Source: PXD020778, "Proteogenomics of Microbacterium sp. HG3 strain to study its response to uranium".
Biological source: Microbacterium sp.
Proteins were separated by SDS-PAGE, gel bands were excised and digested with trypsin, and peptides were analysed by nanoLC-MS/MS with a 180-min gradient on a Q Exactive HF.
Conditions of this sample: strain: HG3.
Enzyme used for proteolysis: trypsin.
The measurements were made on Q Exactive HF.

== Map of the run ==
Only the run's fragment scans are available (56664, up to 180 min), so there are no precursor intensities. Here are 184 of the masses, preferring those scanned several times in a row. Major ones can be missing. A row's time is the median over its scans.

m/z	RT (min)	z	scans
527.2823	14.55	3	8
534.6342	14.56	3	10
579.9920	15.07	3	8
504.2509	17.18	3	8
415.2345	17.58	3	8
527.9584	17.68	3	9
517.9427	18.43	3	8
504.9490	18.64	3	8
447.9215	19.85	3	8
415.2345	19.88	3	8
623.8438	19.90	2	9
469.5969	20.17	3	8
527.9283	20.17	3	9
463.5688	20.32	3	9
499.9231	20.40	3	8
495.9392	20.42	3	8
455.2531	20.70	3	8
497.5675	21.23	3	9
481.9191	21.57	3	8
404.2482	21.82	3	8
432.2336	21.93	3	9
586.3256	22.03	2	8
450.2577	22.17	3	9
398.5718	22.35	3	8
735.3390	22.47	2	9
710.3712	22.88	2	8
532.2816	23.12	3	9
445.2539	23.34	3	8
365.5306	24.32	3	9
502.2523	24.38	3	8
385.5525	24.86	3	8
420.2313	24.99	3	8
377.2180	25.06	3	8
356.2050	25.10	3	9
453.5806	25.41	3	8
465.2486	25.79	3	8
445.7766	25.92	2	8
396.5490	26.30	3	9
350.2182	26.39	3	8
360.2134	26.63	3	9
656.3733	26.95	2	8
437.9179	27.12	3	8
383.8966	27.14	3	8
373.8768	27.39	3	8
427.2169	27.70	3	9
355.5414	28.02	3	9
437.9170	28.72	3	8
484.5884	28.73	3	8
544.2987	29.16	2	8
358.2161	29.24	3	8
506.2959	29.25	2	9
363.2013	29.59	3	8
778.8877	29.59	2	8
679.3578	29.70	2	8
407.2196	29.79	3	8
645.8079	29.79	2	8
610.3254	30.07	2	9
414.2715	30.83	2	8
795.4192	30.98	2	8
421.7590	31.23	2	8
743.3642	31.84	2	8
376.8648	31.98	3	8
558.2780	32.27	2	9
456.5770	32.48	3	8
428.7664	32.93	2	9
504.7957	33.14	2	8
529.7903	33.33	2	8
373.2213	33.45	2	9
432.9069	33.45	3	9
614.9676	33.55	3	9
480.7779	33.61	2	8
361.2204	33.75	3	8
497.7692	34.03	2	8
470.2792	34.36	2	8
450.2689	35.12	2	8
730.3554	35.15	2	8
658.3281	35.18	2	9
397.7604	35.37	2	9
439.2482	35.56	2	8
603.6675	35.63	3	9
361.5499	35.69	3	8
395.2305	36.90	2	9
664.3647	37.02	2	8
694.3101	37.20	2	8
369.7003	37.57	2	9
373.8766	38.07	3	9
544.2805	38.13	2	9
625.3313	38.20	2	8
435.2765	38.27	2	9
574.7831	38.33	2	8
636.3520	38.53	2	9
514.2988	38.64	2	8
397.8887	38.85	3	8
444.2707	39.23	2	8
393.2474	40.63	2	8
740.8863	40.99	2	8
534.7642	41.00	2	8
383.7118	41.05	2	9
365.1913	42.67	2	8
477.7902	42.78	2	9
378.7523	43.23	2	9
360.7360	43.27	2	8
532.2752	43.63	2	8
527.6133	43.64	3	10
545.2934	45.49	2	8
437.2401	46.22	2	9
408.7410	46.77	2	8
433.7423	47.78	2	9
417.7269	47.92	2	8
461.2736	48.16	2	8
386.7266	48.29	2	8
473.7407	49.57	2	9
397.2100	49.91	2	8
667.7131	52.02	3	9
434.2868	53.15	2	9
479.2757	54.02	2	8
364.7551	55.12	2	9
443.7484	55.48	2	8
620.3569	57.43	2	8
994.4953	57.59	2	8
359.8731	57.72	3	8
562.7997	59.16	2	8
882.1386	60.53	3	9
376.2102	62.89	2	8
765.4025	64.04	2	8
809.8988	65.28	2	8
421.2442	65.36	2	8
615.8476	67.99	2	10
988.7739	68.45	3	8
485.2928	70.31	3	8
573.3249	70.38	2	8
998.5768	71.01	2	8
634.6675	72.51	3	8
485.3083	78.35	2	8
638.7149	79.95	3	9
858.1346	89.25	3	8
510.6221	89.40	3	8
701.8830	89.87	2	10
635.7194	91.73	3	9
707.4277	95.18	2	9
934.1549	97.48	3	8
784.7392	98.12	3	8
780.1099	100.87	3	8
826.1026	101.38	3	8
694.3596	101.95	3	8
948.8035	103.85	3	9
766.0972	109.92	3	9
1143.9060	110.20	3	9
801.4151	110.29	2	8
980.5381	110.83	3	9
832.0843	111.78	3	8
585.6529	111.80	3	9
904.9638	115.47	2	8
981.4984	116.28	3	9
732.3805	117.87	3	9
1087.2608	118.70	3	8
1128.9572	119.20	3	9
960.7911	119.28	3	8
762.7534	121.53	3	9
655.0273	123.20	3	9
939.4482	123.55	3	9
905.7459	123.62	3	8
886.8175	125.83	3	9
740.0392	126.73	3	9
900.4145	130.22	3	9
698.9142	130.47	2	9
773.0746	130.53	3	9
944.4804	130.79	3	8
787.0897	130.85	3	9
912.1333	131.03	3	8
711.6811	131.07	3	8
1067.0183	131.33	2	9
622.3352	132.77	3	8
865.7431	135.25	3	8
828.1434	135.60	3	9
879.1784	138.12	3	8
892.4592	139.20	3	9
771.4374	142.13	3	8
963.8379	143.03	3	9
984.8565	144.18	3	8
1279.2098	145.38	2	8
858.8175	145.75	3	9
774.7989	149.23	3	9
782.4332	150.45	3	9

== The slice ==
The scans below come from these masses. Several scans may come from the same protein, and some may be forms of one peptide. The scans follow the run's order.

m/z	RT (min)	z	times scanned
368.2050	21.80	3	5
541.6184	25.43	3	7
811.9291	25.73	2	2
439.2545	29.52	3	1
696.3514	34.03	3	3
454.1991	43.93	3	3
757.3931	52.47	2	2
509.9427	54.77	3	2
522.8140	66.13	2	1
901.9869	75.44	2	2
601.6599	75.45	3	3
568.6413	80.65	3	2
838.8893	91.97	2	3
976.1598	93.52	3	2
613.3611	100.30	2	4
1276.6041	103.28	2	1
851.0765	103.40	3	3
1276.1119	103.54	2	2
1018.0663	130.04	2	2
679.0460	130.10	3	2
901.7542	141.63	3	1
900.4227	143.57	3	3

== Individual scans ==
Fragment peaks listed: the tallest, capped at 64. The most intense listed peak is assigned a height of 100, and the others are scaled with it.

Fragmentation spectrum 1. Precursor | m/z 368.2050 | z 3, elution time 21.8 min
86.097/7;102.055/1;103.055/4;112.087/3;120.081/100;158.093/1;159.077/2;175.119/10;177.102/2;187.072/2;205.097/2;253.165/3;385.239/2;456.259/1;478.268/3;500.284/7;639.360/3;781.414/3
Ion assignments:
y1	175.119
y4	500.284
y6^2	385.239
y8^2	478.268
b2	205.097
y1-NH3	158.093
y5-NH3	639.360
a2	177.102
GE-CO internal	159.077
GE internal	187.072
GEIR internal	456.259
immonium L/I	86.097
immonium E	102.055
immonium R-NH3	112.087
immonium F	120.081
First choice: FGEIRPVER (confidence 99%)

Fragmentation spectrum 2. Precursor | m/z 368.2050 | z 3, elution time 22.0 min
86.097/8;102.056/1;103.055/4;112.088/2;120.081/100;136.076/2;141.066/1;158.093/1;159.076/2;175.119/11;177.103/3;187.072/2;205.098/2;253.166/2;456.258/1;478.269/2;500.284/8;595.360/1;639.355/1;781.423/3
Same precursor as scan 1 and at about the same time. Shared peaks include scan 1's b2, y1, y4 and y8^2.
Ion assignments:
y1	175.119
y4	500.284
y8^2	478.269
b2	205.098
y1-NH3	158.093
y5-NH3	639.355
b7-H2O	781.423
a2	177.103
GE-CO internal	159.076
GE internal	187.072
GEIR internal	456.258
immonium L/I	86.097
immonium E	102.056
immonium R-NH3	112.088
immonium F	120.081
First choice: FGEIRPVER (confidence 99%)

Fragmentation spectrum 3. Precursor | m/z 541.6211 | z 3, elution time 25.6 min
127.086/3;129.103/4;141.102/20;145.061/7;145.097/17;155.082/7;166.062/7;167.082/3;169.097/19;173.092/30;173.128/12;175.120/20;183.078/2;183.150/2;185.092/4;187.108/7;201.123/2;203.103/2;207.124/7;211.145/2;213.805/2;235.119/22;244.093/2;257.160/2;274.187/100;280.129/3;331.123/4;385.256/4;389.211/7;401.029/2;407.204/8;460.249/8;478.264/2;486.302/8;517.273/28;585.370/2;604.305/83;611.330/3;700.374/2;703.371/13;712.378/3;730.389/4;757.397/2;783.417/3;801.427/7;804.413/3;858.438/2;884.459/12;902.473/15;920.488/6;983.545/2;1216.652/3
Ion assignments:
y1	175.120
y2	274.187
y3	389.211
y4	460.249
y5	517.273
y6	604.305
y7	703.371
y8	804.413
y12	1216.652
b2	173.092
b4	407.204
b9	920.488
y2-NH3	257.160
b2-H2O	155.082
b7-H2O	700.374
b8-H2O	801.427
b9-H2O	902.473
a2	145.097
SG internal	145.061
VS-H2O internal	169.097
TV-CO internal	173.128
PL-CO internal	183.150
TT-H2O internal	185.092
VS internal	187.108
TV internal	201.123
TT internal	203.103
PH-CO internal	207.124
PL internal	211.145
PH internal	235.119
GAD internal	244.093
SGAD internal	331.123
First choice: ATPHPLTTTVSGADVR (confidence 99%)
Protein: Glutamate--tRNA ligase (gltX, A0A4Y4B246, Microbacterium maritypicum)

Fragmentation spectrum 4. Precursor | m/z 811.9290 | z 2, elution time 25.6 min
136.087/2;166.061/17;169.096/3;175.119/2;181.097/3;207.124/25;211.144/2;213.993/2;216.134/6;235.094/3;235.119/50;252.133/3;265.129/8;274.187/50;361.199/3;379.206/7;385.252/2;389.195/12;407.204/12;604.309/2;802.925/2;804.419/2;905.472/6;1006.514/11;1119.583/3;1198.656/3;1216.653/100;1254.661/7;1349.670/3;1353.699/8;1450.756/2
The same neutral mass as scan 3, at another charge and at about the same time. Recurring here: that scan's b4, y1, y2, y6, y8 and y12.
Ion assignments:
y1	175.119
y2	274.187
y6	604.309
y8	804.419
y9	905.472
y10	1006.514
y11	1119.583
y12	1216.653
y13	1353.699
y14	1450.756
b4	407.204
b14	1349.670
y12-H2O	1198.656
b3-H2O	252.133
b4-H2O	389.195
a4	379.206
precursor-H2O^2	802.925
PH-CO internal	207.124
PL internal	211.144
PH internal	235.119
First choice: ATPHPLTTTVSGADVR (confidence 99%)
Protein: Glutamate--tRNA ligase (gltX, A0A4Y4B246, Microbacterium maritypicum)

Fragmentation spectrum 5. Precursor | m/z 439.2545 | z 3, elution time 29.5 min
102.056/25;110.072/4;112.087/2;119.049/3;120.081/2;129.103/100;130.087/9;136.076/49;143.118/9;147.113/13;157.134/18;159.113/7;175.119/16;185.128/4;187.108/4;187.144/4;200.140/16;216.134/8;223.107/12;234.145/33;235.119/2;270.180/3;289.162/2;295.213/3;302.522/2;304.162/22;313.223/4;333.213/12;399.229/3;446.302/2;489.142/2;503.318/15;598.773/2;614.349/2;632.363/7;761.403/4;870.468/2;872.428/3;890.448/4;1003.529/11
Ion assignments:
y1	147.113
y2	234.145
y3	333.213
y4	446.302
y5	503.318
y6	632.363
y7	761.403
y8	890.448
y9	1003.529
b2	185.128
b3	313.223
y1-H2O	129.103
y1-NH3	130.087
y2-H2O	216.134
y6-H2O	614.349
y8-H2O	872.428
b3-H2O	295.213
a2	157.134
GLV internal	270.180
immonium E	102.056
First choice: LAKLEEEGLVSK (confidence 99%)

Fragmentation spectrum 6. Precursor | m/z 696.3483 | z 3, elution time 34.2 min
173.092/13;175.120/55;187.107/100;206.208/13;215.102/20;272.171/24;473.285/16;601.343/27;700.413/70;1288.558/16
Ion assignments:
y1	175.120
y4	473.285
y5	601.343
y6	700.413
b2	215.102
b11	1288.558
a2	187.107
First choice: DVDKDRVSEDEVVQQAVR (confidence 90%)

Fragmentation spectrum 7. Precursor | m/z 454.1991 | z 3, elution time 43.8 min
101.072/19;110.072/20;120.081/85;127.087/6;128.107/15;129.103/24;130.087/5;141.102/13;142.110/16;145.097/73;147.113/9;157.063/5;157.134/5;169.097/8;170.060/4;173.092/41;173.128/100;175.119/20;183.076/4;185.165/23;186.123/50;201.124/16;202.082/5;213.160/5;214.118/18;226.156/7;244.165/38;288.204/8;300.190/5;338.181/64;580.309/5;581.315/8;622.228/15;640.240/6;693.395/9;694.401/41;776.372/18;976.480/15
Ion assignments: -
First choice: unassigned

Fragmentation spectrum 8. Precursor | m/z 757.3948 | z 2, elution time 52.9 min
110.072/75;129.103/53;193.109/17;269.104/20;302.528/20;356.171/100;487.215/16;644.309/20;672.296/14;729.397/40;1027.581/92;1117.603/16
Ion assignments:
y10	1027.581
b3	356.171
b4	487.215
y1-H2O	129.103
HM internal	269.104
immonium H	110.072
First choice: FAHMPLVLGETGNK (confidence 60%)
Protein: Glutamate--tRNA ligase (gltX, A0A4Y4B246, Microbacterium maritypicum), if the peptide is right

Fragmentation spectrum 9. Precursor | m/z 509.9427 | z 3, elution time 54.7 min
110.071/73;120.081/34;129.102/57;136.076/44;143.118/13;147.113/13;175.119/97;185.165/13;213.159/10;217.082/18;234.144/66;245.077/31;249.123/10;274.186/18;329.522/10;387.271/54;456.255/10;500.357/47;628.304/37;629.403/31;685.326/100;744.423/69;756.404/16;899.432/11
Ion assignments:
y1	175.119
y2	274.186
y3	387.271
y4	500.357
y5	629.403
y6	744.423
b4	456.255
b6	628.304
b7	685.326
b9	899.432
IV-CO internal	185.165
IV internal	213.159
DE-CO internal	217.082
DE internal	245.077
First choice: ARLDGDGVDELIVR (confidence 99%)
Protein: Membrane protein (MLI01_15050, A0A4Y4B865, Microbacterium maritypicum)

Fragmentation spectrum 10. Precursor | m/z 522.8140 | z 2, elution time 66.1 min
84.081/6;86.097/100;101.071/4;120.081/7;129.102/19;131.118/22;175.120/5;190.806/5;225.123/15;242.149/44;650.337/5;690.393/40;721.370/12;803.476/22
Ion assignments:
y1	175.120
y6	690.393
y7	803.476
b2	242.149
b2-NH3	225.123
immonium L/I	86.097
immonium Q	101.071
First choice: LQLPAALYR (confidence 90%)
Protein: Membrane protein (MLI01_15050, A0A4Y4B865, Microbacterium maritypicum)

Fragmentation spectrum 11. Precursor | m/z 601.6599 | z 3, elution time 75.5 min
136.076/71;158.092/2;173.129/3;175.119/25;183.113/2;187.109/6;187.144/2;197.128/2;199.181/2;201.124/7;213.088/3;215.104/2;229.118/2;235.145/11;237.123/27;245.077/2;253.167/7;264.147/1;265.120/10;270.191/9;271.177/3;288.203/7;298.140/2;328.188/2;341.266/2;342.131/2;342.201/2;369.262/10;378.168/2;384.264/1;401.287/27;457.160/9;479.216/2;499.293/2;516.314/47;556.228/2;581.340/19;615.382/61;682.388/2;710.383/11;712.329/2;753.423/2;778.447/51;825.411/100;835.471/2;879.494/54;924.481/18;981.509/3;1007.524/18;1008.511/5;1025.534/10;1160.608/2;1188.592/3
Ion assignments:
y1	175.119
y2	288.203
y3	401.287
y4	516.314
y5	615.382
y6	778.447
y7	879.494
b2	270.191
b3	369.262
b5	581.340
b6	710.383
b7	825.411
b8	924.481
b9	1025.534
b10	1188.592
y1-NH3	158.092
y2-NH3	271.177
y3-NH3	384.264
y4-NH3	499.293
b2-NH3	253.167
b9-H2O	1007.524
a3	341.266
a6	682.388
VT-CO internal	173.129
VT-H2O internal	183.113
DV-CO internal	187.109
VP internal	197.128
VT internal	201.124
PD internal	213.088
DV internal	215.104
DL internal	229.118
TY-CO internal	237.123
DE internal	245.077
TY internal	265.120
VDL internal	328.188
PDE internal	342.131
DLI internal	342.201
YVD internal	378.168
PDED internal	457.160
DVTY internal	479.216
PDEDV internal	556.228
immonium Y	136.076
First choice: LRVPDEDVTYVDLIR (confidence 99%)
Protein: Glutamate--tRNA ligase (gltX, A0A4Y4B246, Microbacterium maritypicum)

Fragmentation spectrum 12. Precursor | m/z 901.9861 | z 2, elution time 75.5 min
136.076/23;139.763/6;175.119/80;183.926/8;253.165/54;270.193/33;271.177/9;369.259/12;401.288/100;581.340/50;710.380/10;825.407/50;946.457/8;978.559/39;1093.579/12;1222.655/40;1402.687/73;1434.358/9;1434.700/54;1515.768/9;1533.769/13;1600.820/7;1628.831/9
The same neutral mass as scan 11, at another charge and at about the same time. Recurring here: scan 11's b2, b3, b5, b6, b7, y1 and y3.
Ion assignments:
y1	175.119
y3	401.288
y8	978.559
y9	1093.579
y10	1222.655
y12	1434.700
y13	1533.769
b2	270.193
b3	369.259
b5	581.340
b6	710.380
b7	825.407
b12	1402.687
b13	1515.768
b14	1628.831
y2-NH3	271.177
b2-NH3	253.165
immonium Y	136.076
First choice: LRVPDEDVTYVDLIR (confidence 99%)
Protein: Glutamate--tRNA ligase (gltX, A0A4Y4B246, Microbacterium maritypicum)

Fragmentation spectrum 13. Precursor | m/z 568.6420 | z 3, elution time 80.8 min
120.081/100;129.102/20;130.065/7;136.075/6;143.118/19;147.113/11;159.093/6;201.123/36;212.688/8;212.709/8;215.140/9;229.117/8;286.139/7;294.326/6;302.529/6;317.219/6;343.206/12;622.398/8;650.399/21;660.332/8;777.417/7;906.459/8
Ion assignments:
y1	147.113
y3	317.219
y7	777.417
y8	906.459
b3	343.206
b6	650.399
y1-H2O	129.102
b2-NH3^2	120.081
First choice: RVSPPLFESMELLGK picked at isotope +1 (confidence 90%)
Protein: a variant or close relative of Glutamate--tRNA ligase (gltX, A0A4Y4B246, Microbacterium maritypicum)

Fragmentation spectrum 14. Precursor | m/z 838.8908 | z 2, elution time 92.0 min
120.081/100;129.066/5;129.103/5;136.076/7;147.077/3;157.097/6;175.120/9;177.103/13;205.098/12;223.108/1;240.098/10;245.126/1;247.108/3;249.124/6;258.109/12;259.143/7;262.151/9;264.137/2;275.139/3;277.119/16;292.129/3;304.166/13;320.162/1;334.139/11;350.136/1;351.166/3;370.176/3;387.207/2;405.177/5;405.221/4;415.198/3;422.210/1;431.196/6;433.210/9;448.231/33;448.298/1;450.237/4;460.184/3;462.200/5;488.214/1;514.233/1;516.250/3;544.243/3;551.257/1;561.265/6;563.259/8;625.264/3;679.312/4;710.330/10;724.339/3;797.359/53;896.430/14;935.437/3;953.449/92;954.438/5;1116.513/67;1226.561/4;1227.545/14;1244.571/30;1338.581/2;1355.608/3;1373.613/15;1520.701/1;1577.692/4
Ion assignments:
y1	175.120
y2	262.151
y3	448.231
y4	563.259
y5	710.330
y6	797.359
y7	896.430
y8	953.449
y9	1116.513
y10	1244.571
y11	1373.613
y13	1577.692
b2	157.097
b3	304.166
b4	433.210
b5	561.265
b6	724.339
y2-NH3	245.126
y8-H2O	935.437
y10-H2O	1226.561
y10-NH3	1227.545
y11-H2O	1355.608
b4-H2O	415.198
b5-NH3	544.243
a2	129.103
GF-CO internal	177.103
GF internal	205.098
EQ-H2O internal	240.098
FE-CO internal	249.124
EQ internal	258.109
QY-CO internal	264.137
FE internal	277.119
QY internal	292.129
YGV internal	320.162
GFE internal	334.139
SFD internal	350.136
FEQ internal	405.177
GFEQ internal	462.200
immonium F	120.081
immonium Y	136.076
First choice: VGFEQYGVSFDWSR (confidence 99%)

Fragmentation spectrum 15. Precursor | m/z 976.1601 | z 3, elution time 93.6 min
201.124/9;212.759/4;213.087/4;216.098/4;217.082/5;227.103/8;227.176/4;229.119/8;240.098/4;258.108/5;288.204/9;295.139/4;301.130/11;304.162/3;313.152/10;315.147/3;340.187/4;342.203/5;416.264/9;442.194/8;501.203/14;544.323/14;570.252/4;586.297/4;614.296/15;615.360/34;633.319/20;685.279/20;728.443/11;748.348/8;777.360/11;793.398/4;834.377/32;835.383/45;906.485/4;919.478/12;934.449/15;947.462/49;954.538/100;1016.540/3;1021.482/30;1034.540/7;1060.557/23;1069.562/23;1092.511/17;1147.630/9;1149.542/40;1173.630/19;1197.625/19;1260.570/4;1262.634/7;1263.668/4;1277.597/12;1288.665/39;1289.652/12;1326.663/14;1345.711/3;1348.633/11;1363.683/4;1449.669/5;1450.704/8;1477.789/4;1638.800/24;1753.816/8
Ion assignments:
y2	288.204
y3	416.264
y4	544.323
y5	615.360
y6	728.443
y8	954.538
y9	1069.562
y10	1197.625
y11	1326.663
y14	1638.800
y15	1753.816
b2	301.130
b4	501.203
b5	614.296
b6	777.360
b7	834.377
b8	947.462
b9	1060.557
b10	1173.630
b11	1288.665
a5	586.297
DP internal	213.087
SQ internal	216.098
PE internal	227.103
IL internal	227.176
QE-H2O internal	240.098
QE internal	258.108
PSQ-H2O internal	295.139
PSQ internal	313.152
PEI internal	340.187
LLD internal	342.203
PSQE internal	442.194
PSQEQ internal	570.252
PSQEQD internal	685.279
First choice: HYAEIYGILLDPSQEQDPEIAQQLR (confidence 99%)
Probably mixed in: EVWQLHLGAIDTLTAQGASVSDSEIER/3 at m/z 975.82, with b2 229.119, y2 304.162, y5 633.319, y6 748.348, b6 793.398, y7 835.383, b7 906.485, y8 934.449, y9 1021.482, b9 1034.540, b10 1147.630, y11 1149.542, y12 1277.597, y13 1348.633

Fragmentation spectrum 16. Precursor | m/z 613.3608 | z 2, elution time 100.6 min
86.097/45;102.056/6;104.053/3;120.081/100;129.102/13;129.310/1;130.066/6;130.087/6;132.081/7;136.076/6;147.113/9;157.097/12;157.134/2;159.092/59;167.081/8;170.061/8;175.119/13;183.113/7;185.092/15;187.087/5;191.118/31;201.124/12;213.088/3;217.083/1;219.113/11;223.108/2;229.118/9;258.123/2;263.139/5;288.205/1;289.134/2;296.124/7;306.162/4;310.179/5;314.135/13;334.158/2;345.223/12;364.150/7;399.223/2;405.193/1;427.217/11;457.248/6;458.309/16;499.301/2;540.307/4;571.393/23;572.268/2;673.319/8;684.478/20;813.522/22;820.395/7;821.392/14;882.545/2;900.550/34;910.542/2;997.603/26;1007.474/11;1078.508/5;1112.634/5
Ion assignments:
y1	175.119
y2	288.205
y3	345.223
y4	458.309
y5	571.393
y6	684.478
y7	813.522
y8	900.550
y9	997.603
y9^2	499.301
y10	1112.634
b2	229.118
y8-H2O	882.545
a2	201.124
PSE-H2O internal	296.124
PSE internal	314.135
PSEI internal	427.217
immonium L/I	86.097
immonium E	102.056
First choice: IDPSEIILGLR (confidence 99%)
Protein: Phosphatidylglycerol--prolipoprotein diacylglyceryl transferase (lgt, A0AAJ5VE84, Microbacterium maritypicum)
Probably mixed in: FAWFTDFYK/2 at m/z 612.79, with y1 147.113, b2 219.113, y2 310.179, b3 405.193, y3 457.248, y4 572.268, y5 673.319

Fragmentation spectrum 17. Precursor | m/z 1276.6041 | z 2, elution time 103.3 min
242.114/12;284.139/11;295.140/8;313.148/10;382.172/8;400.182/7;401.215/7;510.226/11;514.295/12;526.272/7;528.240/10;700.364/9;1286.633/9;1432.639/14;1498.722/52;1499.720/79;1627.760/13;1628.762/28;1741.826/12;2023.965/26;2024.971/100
Ion assignments: -
First choice: not identified

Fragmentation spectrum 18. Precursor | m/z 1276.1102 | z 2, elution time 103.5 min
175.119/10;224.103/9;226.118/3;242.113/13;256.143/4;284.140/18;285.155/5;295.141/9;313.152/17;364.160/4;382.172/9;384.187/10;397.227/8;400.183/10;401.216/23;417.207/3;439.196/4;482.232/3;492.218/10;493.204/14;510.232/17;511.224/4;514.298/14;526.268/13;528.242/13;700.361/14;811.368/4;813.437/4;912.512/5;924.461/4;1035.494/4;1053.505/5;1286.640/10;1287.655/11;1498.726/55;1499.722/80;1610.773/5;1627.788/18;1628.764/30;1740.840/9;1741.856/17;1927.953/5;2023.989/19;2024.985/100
Ion assignments:
y1	175.119
y3	401.216
y4	514.298
y6	700.361
y7	813.437
y8	912.512
y11	1286.640
y13	1498.726
y14	1627.788
y15	1740.840
y17	2023.989
b3	242.113
b4	313.152
b5	400.183
b6	528.242
b8	811.368
b9	924.461
b10	1053.505
y3-NH3	384.187
b3-H2O	224.103
b4-H2O	295.141
b5-H2O	382.172
b6-H2O	510.232
b6-NH3	511.224
b10-H2O	1035.494
a4	285.155
QP internal	226.118
PW-CO internal	256.143
PW internal	284.140
PWL internal	397.227
PWLE internal	526.268
y13 M+1	1499.722
y15 M+1	1741.856
First choice: SGPASQPWLEPDVC(cam)DVIGELPER (confidence 99%)

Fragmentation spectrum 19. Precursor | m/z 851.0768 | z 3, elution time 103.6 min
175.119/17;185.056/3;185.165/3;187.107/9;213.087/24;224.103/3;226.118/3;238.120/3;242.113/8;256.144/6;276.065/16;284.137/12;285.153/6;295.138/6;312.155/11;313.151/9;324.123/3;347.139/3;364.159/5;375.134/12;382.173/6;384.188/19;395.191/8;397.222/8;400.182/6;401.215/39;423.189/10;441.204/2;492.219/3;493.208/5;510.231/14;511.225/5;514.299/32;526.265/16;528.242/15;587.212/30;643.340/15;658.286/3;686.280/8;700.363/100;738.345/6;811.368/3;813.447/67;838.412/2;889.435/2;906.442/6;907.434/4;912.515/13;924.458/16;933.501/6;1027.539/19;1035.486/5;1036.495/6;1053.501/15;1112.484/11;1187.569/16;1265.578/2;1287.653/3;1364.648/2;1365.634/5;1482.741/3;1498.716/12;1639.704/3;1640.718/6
Same neutral mass as scan 18, at another charge and at about the same time. Shared peaks include that scan's b10, y1, y3, y4, y6, y7, y8 and y13.
Ion assignments:
y1	175.119
y3	401.215
y4	514.299
y5	643.340
y6	700.363
y7	813.447
y8	912.515
y9	1027.539
y10	1187.569
y13	1498.716
b3	242.113
b4	313.151
b5	400.182
b6	528.242
b8	811.368
b9	924.458
b10	1053.501
b12	1265.578
b13	1364.648
b15	1639.704
y3-NH3	384.188
b3-H2O	224.103
b4-H2O	295.138
b5-H2O	382.173
b6-H2O	510.231
b9-H2O	906.442
b9-NH3	907.434
b10-H2O	1035.486
a4	285.153
PD internal	213.087
QP internal	226.118
PW-CO internal	256.144
C(cam)D internal	276.065
PW internal	284.137
PDV internal	312.155
DVC(cam) internal	375.134
PWL internal	397.222
PWLE internal	526.265
PDVC(cam)D internal	587.212
PDVC(cam)DV internal	686.280
PWLEPD internal	738.345
b10-H2O M+1	1036.495
First choice: SGPASQPWLEPDVC(cam)DVIGELPER (confidence 99%)

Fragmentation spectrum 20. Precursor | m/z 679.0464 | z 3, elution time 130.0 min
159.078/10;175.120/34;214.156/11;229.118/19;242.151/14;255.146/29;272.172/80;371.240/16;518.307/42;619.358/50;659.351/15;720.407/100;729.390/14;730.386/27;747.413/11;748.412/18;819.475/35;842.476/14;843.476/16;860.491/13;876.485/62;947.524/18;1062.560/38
Ion assignments:
y1	175.120
y2	272.172
y3	371.240
y4	518.307
y5	619.358
y6	720.407
y7	819.475
y8	876.485
y9	947.524
y10	1062.560
b2	242.151
b7	747.413
b8	860.491
y2-NH3	255.146
b7-H2O	729.390
b7-NH3	730.386
b8-H2O	842.476
a2	214.156
ID internal	229.118
First choice: QLSLYAALIDAGVTTFVPR (confidence 99%)
Protein: Glutamate--tRNA ligase (gltX, A0A4Y4B246, Microbacterium maritypicum)

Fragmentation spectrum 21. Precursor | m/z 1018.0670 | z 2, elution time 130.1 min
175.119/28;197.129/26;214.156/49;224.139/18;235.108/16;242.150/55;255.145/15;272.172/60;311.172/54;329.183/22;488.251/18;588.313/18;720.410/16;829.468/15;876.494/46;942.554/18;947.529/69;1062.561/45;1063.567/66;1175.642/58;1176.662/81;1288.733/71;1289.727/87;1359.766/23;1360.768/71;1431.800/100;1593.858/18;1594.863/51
The same neutral mass as scan 20, at another charge and at about the same time. Recurring here: that scan's b2, y1, y2, y6, y8, y9 and y10.
Ion assignments:
y1	175.119
y2	272.172
y6	720.410
y8	876.494
y9	947.529
y10	1062.561
y11	1175.642
y12	1288.733
y13	1359.766
y15	1593.858
b2	242.150
b3	329.183
y2-NH3	255.145
b2-H2O	224.139
b3-H2O	311.172
b5-NH3	588.313
a2	214.156
VP internal	197.129
YA internal	235.108
y12 M+1	1289.727
First choice: QLSLYAALIDAGVTTFVPR (confidence 99%)
Protein: Glutamate--tRNA ligase (gltX, A0A4Y4B246, Microbacterium maritypicum)

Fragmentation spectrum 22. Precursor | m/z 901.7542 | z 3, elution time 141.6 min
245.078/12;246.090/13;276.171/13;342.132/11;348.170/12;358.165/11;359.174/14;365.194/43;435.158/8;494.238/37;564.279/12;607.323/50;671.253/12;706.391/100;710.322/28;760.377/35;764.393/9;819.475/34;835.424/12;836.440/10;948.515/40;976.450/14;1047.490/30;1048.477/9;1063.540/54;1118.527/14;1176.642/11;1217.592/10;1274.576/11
Ion assignments:
y2	365.194
y3	494.238
y4	607.323
y5	706.391
y6	819.475
y7	948.515
y8	1063.540
y9	1176.642
b2	276.171
b6	710.322
y2-NH3	348.170
DE internal	245.078
PDE internal	342.132
LDE internal	358.165
PDEVDD internal	671.253
First choice: FKDGFDPDEVDDFLDEIVIEW(kyn)R (confidence 40%)
Protein: DivIVA domain-containing protein (NMQ05_07210, A0ACD4B9V8, Microbacterium maritypicum), if the peptide is right

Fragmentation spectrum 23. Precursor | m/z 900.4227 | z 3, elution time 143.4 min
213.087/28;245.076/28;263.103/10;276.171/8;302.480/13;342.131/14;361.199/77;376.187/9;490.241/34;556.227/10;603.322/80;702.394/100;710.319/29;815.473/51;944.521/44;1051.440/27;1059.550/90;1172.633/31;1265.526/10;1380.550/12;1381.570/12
Ion assignments:
y2	361.199
y3	490.241
y4	603.322
y5	702.394
y6	815.473
y7	944.521
y8	1059.550
y9	1172.633
b2	276.171
b6	710.319
b9	1051.440
b11	1265.526
b12	1380.550
DP internal	213.087
DE internal	245.076
FD internal	263.103
PDE internal	342.131
DFL internal	376.187
PDEVD internal	556.227
First choice: FKDGFDPDEVDDFLDEIVIEWR (confidence 99%)
Protein: DivIVA domain-containing protein (NMQ05_07210, A0ACD4B9V8, Microbacterium maritypicum)

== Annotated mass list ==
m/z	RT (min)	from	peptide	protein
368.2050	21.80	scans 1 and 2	FGEIRPVER	-
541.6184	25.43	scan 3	ATPHPLTTTVSGADVR	gltX
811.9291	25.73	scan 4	ATPHPLTTTVSGADVR	gltX
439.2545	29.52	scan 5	LAKLEEEGLVSK	-
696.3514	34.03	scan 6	DVDKDRVSEDEVVQQAVR	-
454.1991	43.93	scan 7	no label	-
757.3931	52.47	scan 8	FAHMPLVLGETGNK (uncertain)	gltX, if the peptide is right
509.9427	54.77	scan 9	ARLDGDGVDELIVR	Membrane protein (A0A4Y4B865)
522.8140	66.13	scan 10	LQLPAALYR	Membrane protein (A0A4Y4B865)
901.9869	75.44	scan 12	LRVPDEDVTYVDLIR	gltX
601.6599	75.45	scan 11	LRVPDEDVTYVDLIR	gltX
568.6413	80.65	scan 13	RVSPPLFESMELLGK picked at isotope +1	a variant or close relative of gltX
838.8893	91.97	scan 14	VGFEQYGVSFDWSR	-
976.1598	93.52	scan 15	HYAEIYGILLDPSQEQDPEIAQQLR	-
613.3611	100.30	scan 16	IDPSEIILGLR	lgt
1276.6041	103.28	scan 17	no label	-
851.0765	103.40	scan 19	SGPASQPWLEPDVC(cam)DVIGELPER	-
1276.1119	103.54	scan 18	SGPASQPWLEPDVC(cam)DVIGELPER	-
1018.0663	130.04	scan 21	QLSLYAALIDAGVTTFVPR	gltX
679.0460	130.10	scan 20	QLSLYAALIDAGVTTFVPR	gltX
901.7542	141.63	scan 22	FKDGFDPDEVDDFLDEIVIEW(kyn)R (only a guess)	DivIVA domain-containing protein (A0ACD4B9V8), if the peptide is right
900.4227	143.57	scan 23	FKDGFDPDEVDDFLDEIVIEWR	DivIVA domain-containing protein (A0ACD4B9V8)

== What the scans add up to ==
- Scans 3, 4, 11, 12, 13, 20 and 21: 4 peptides of Glutamate--tRNA ligase (gltX, A0A4Y4B246, Microbacterium maritypicum) or of its close relatives. Scan 8 may belong here too.
- Scans 9 and 10: 2 peptides of Membrane protein (MLI01_15050, A0A4Y4B865, Microbacterium maritypicum). These scans cover residues 23-36 and 88-96 of its 330 residues.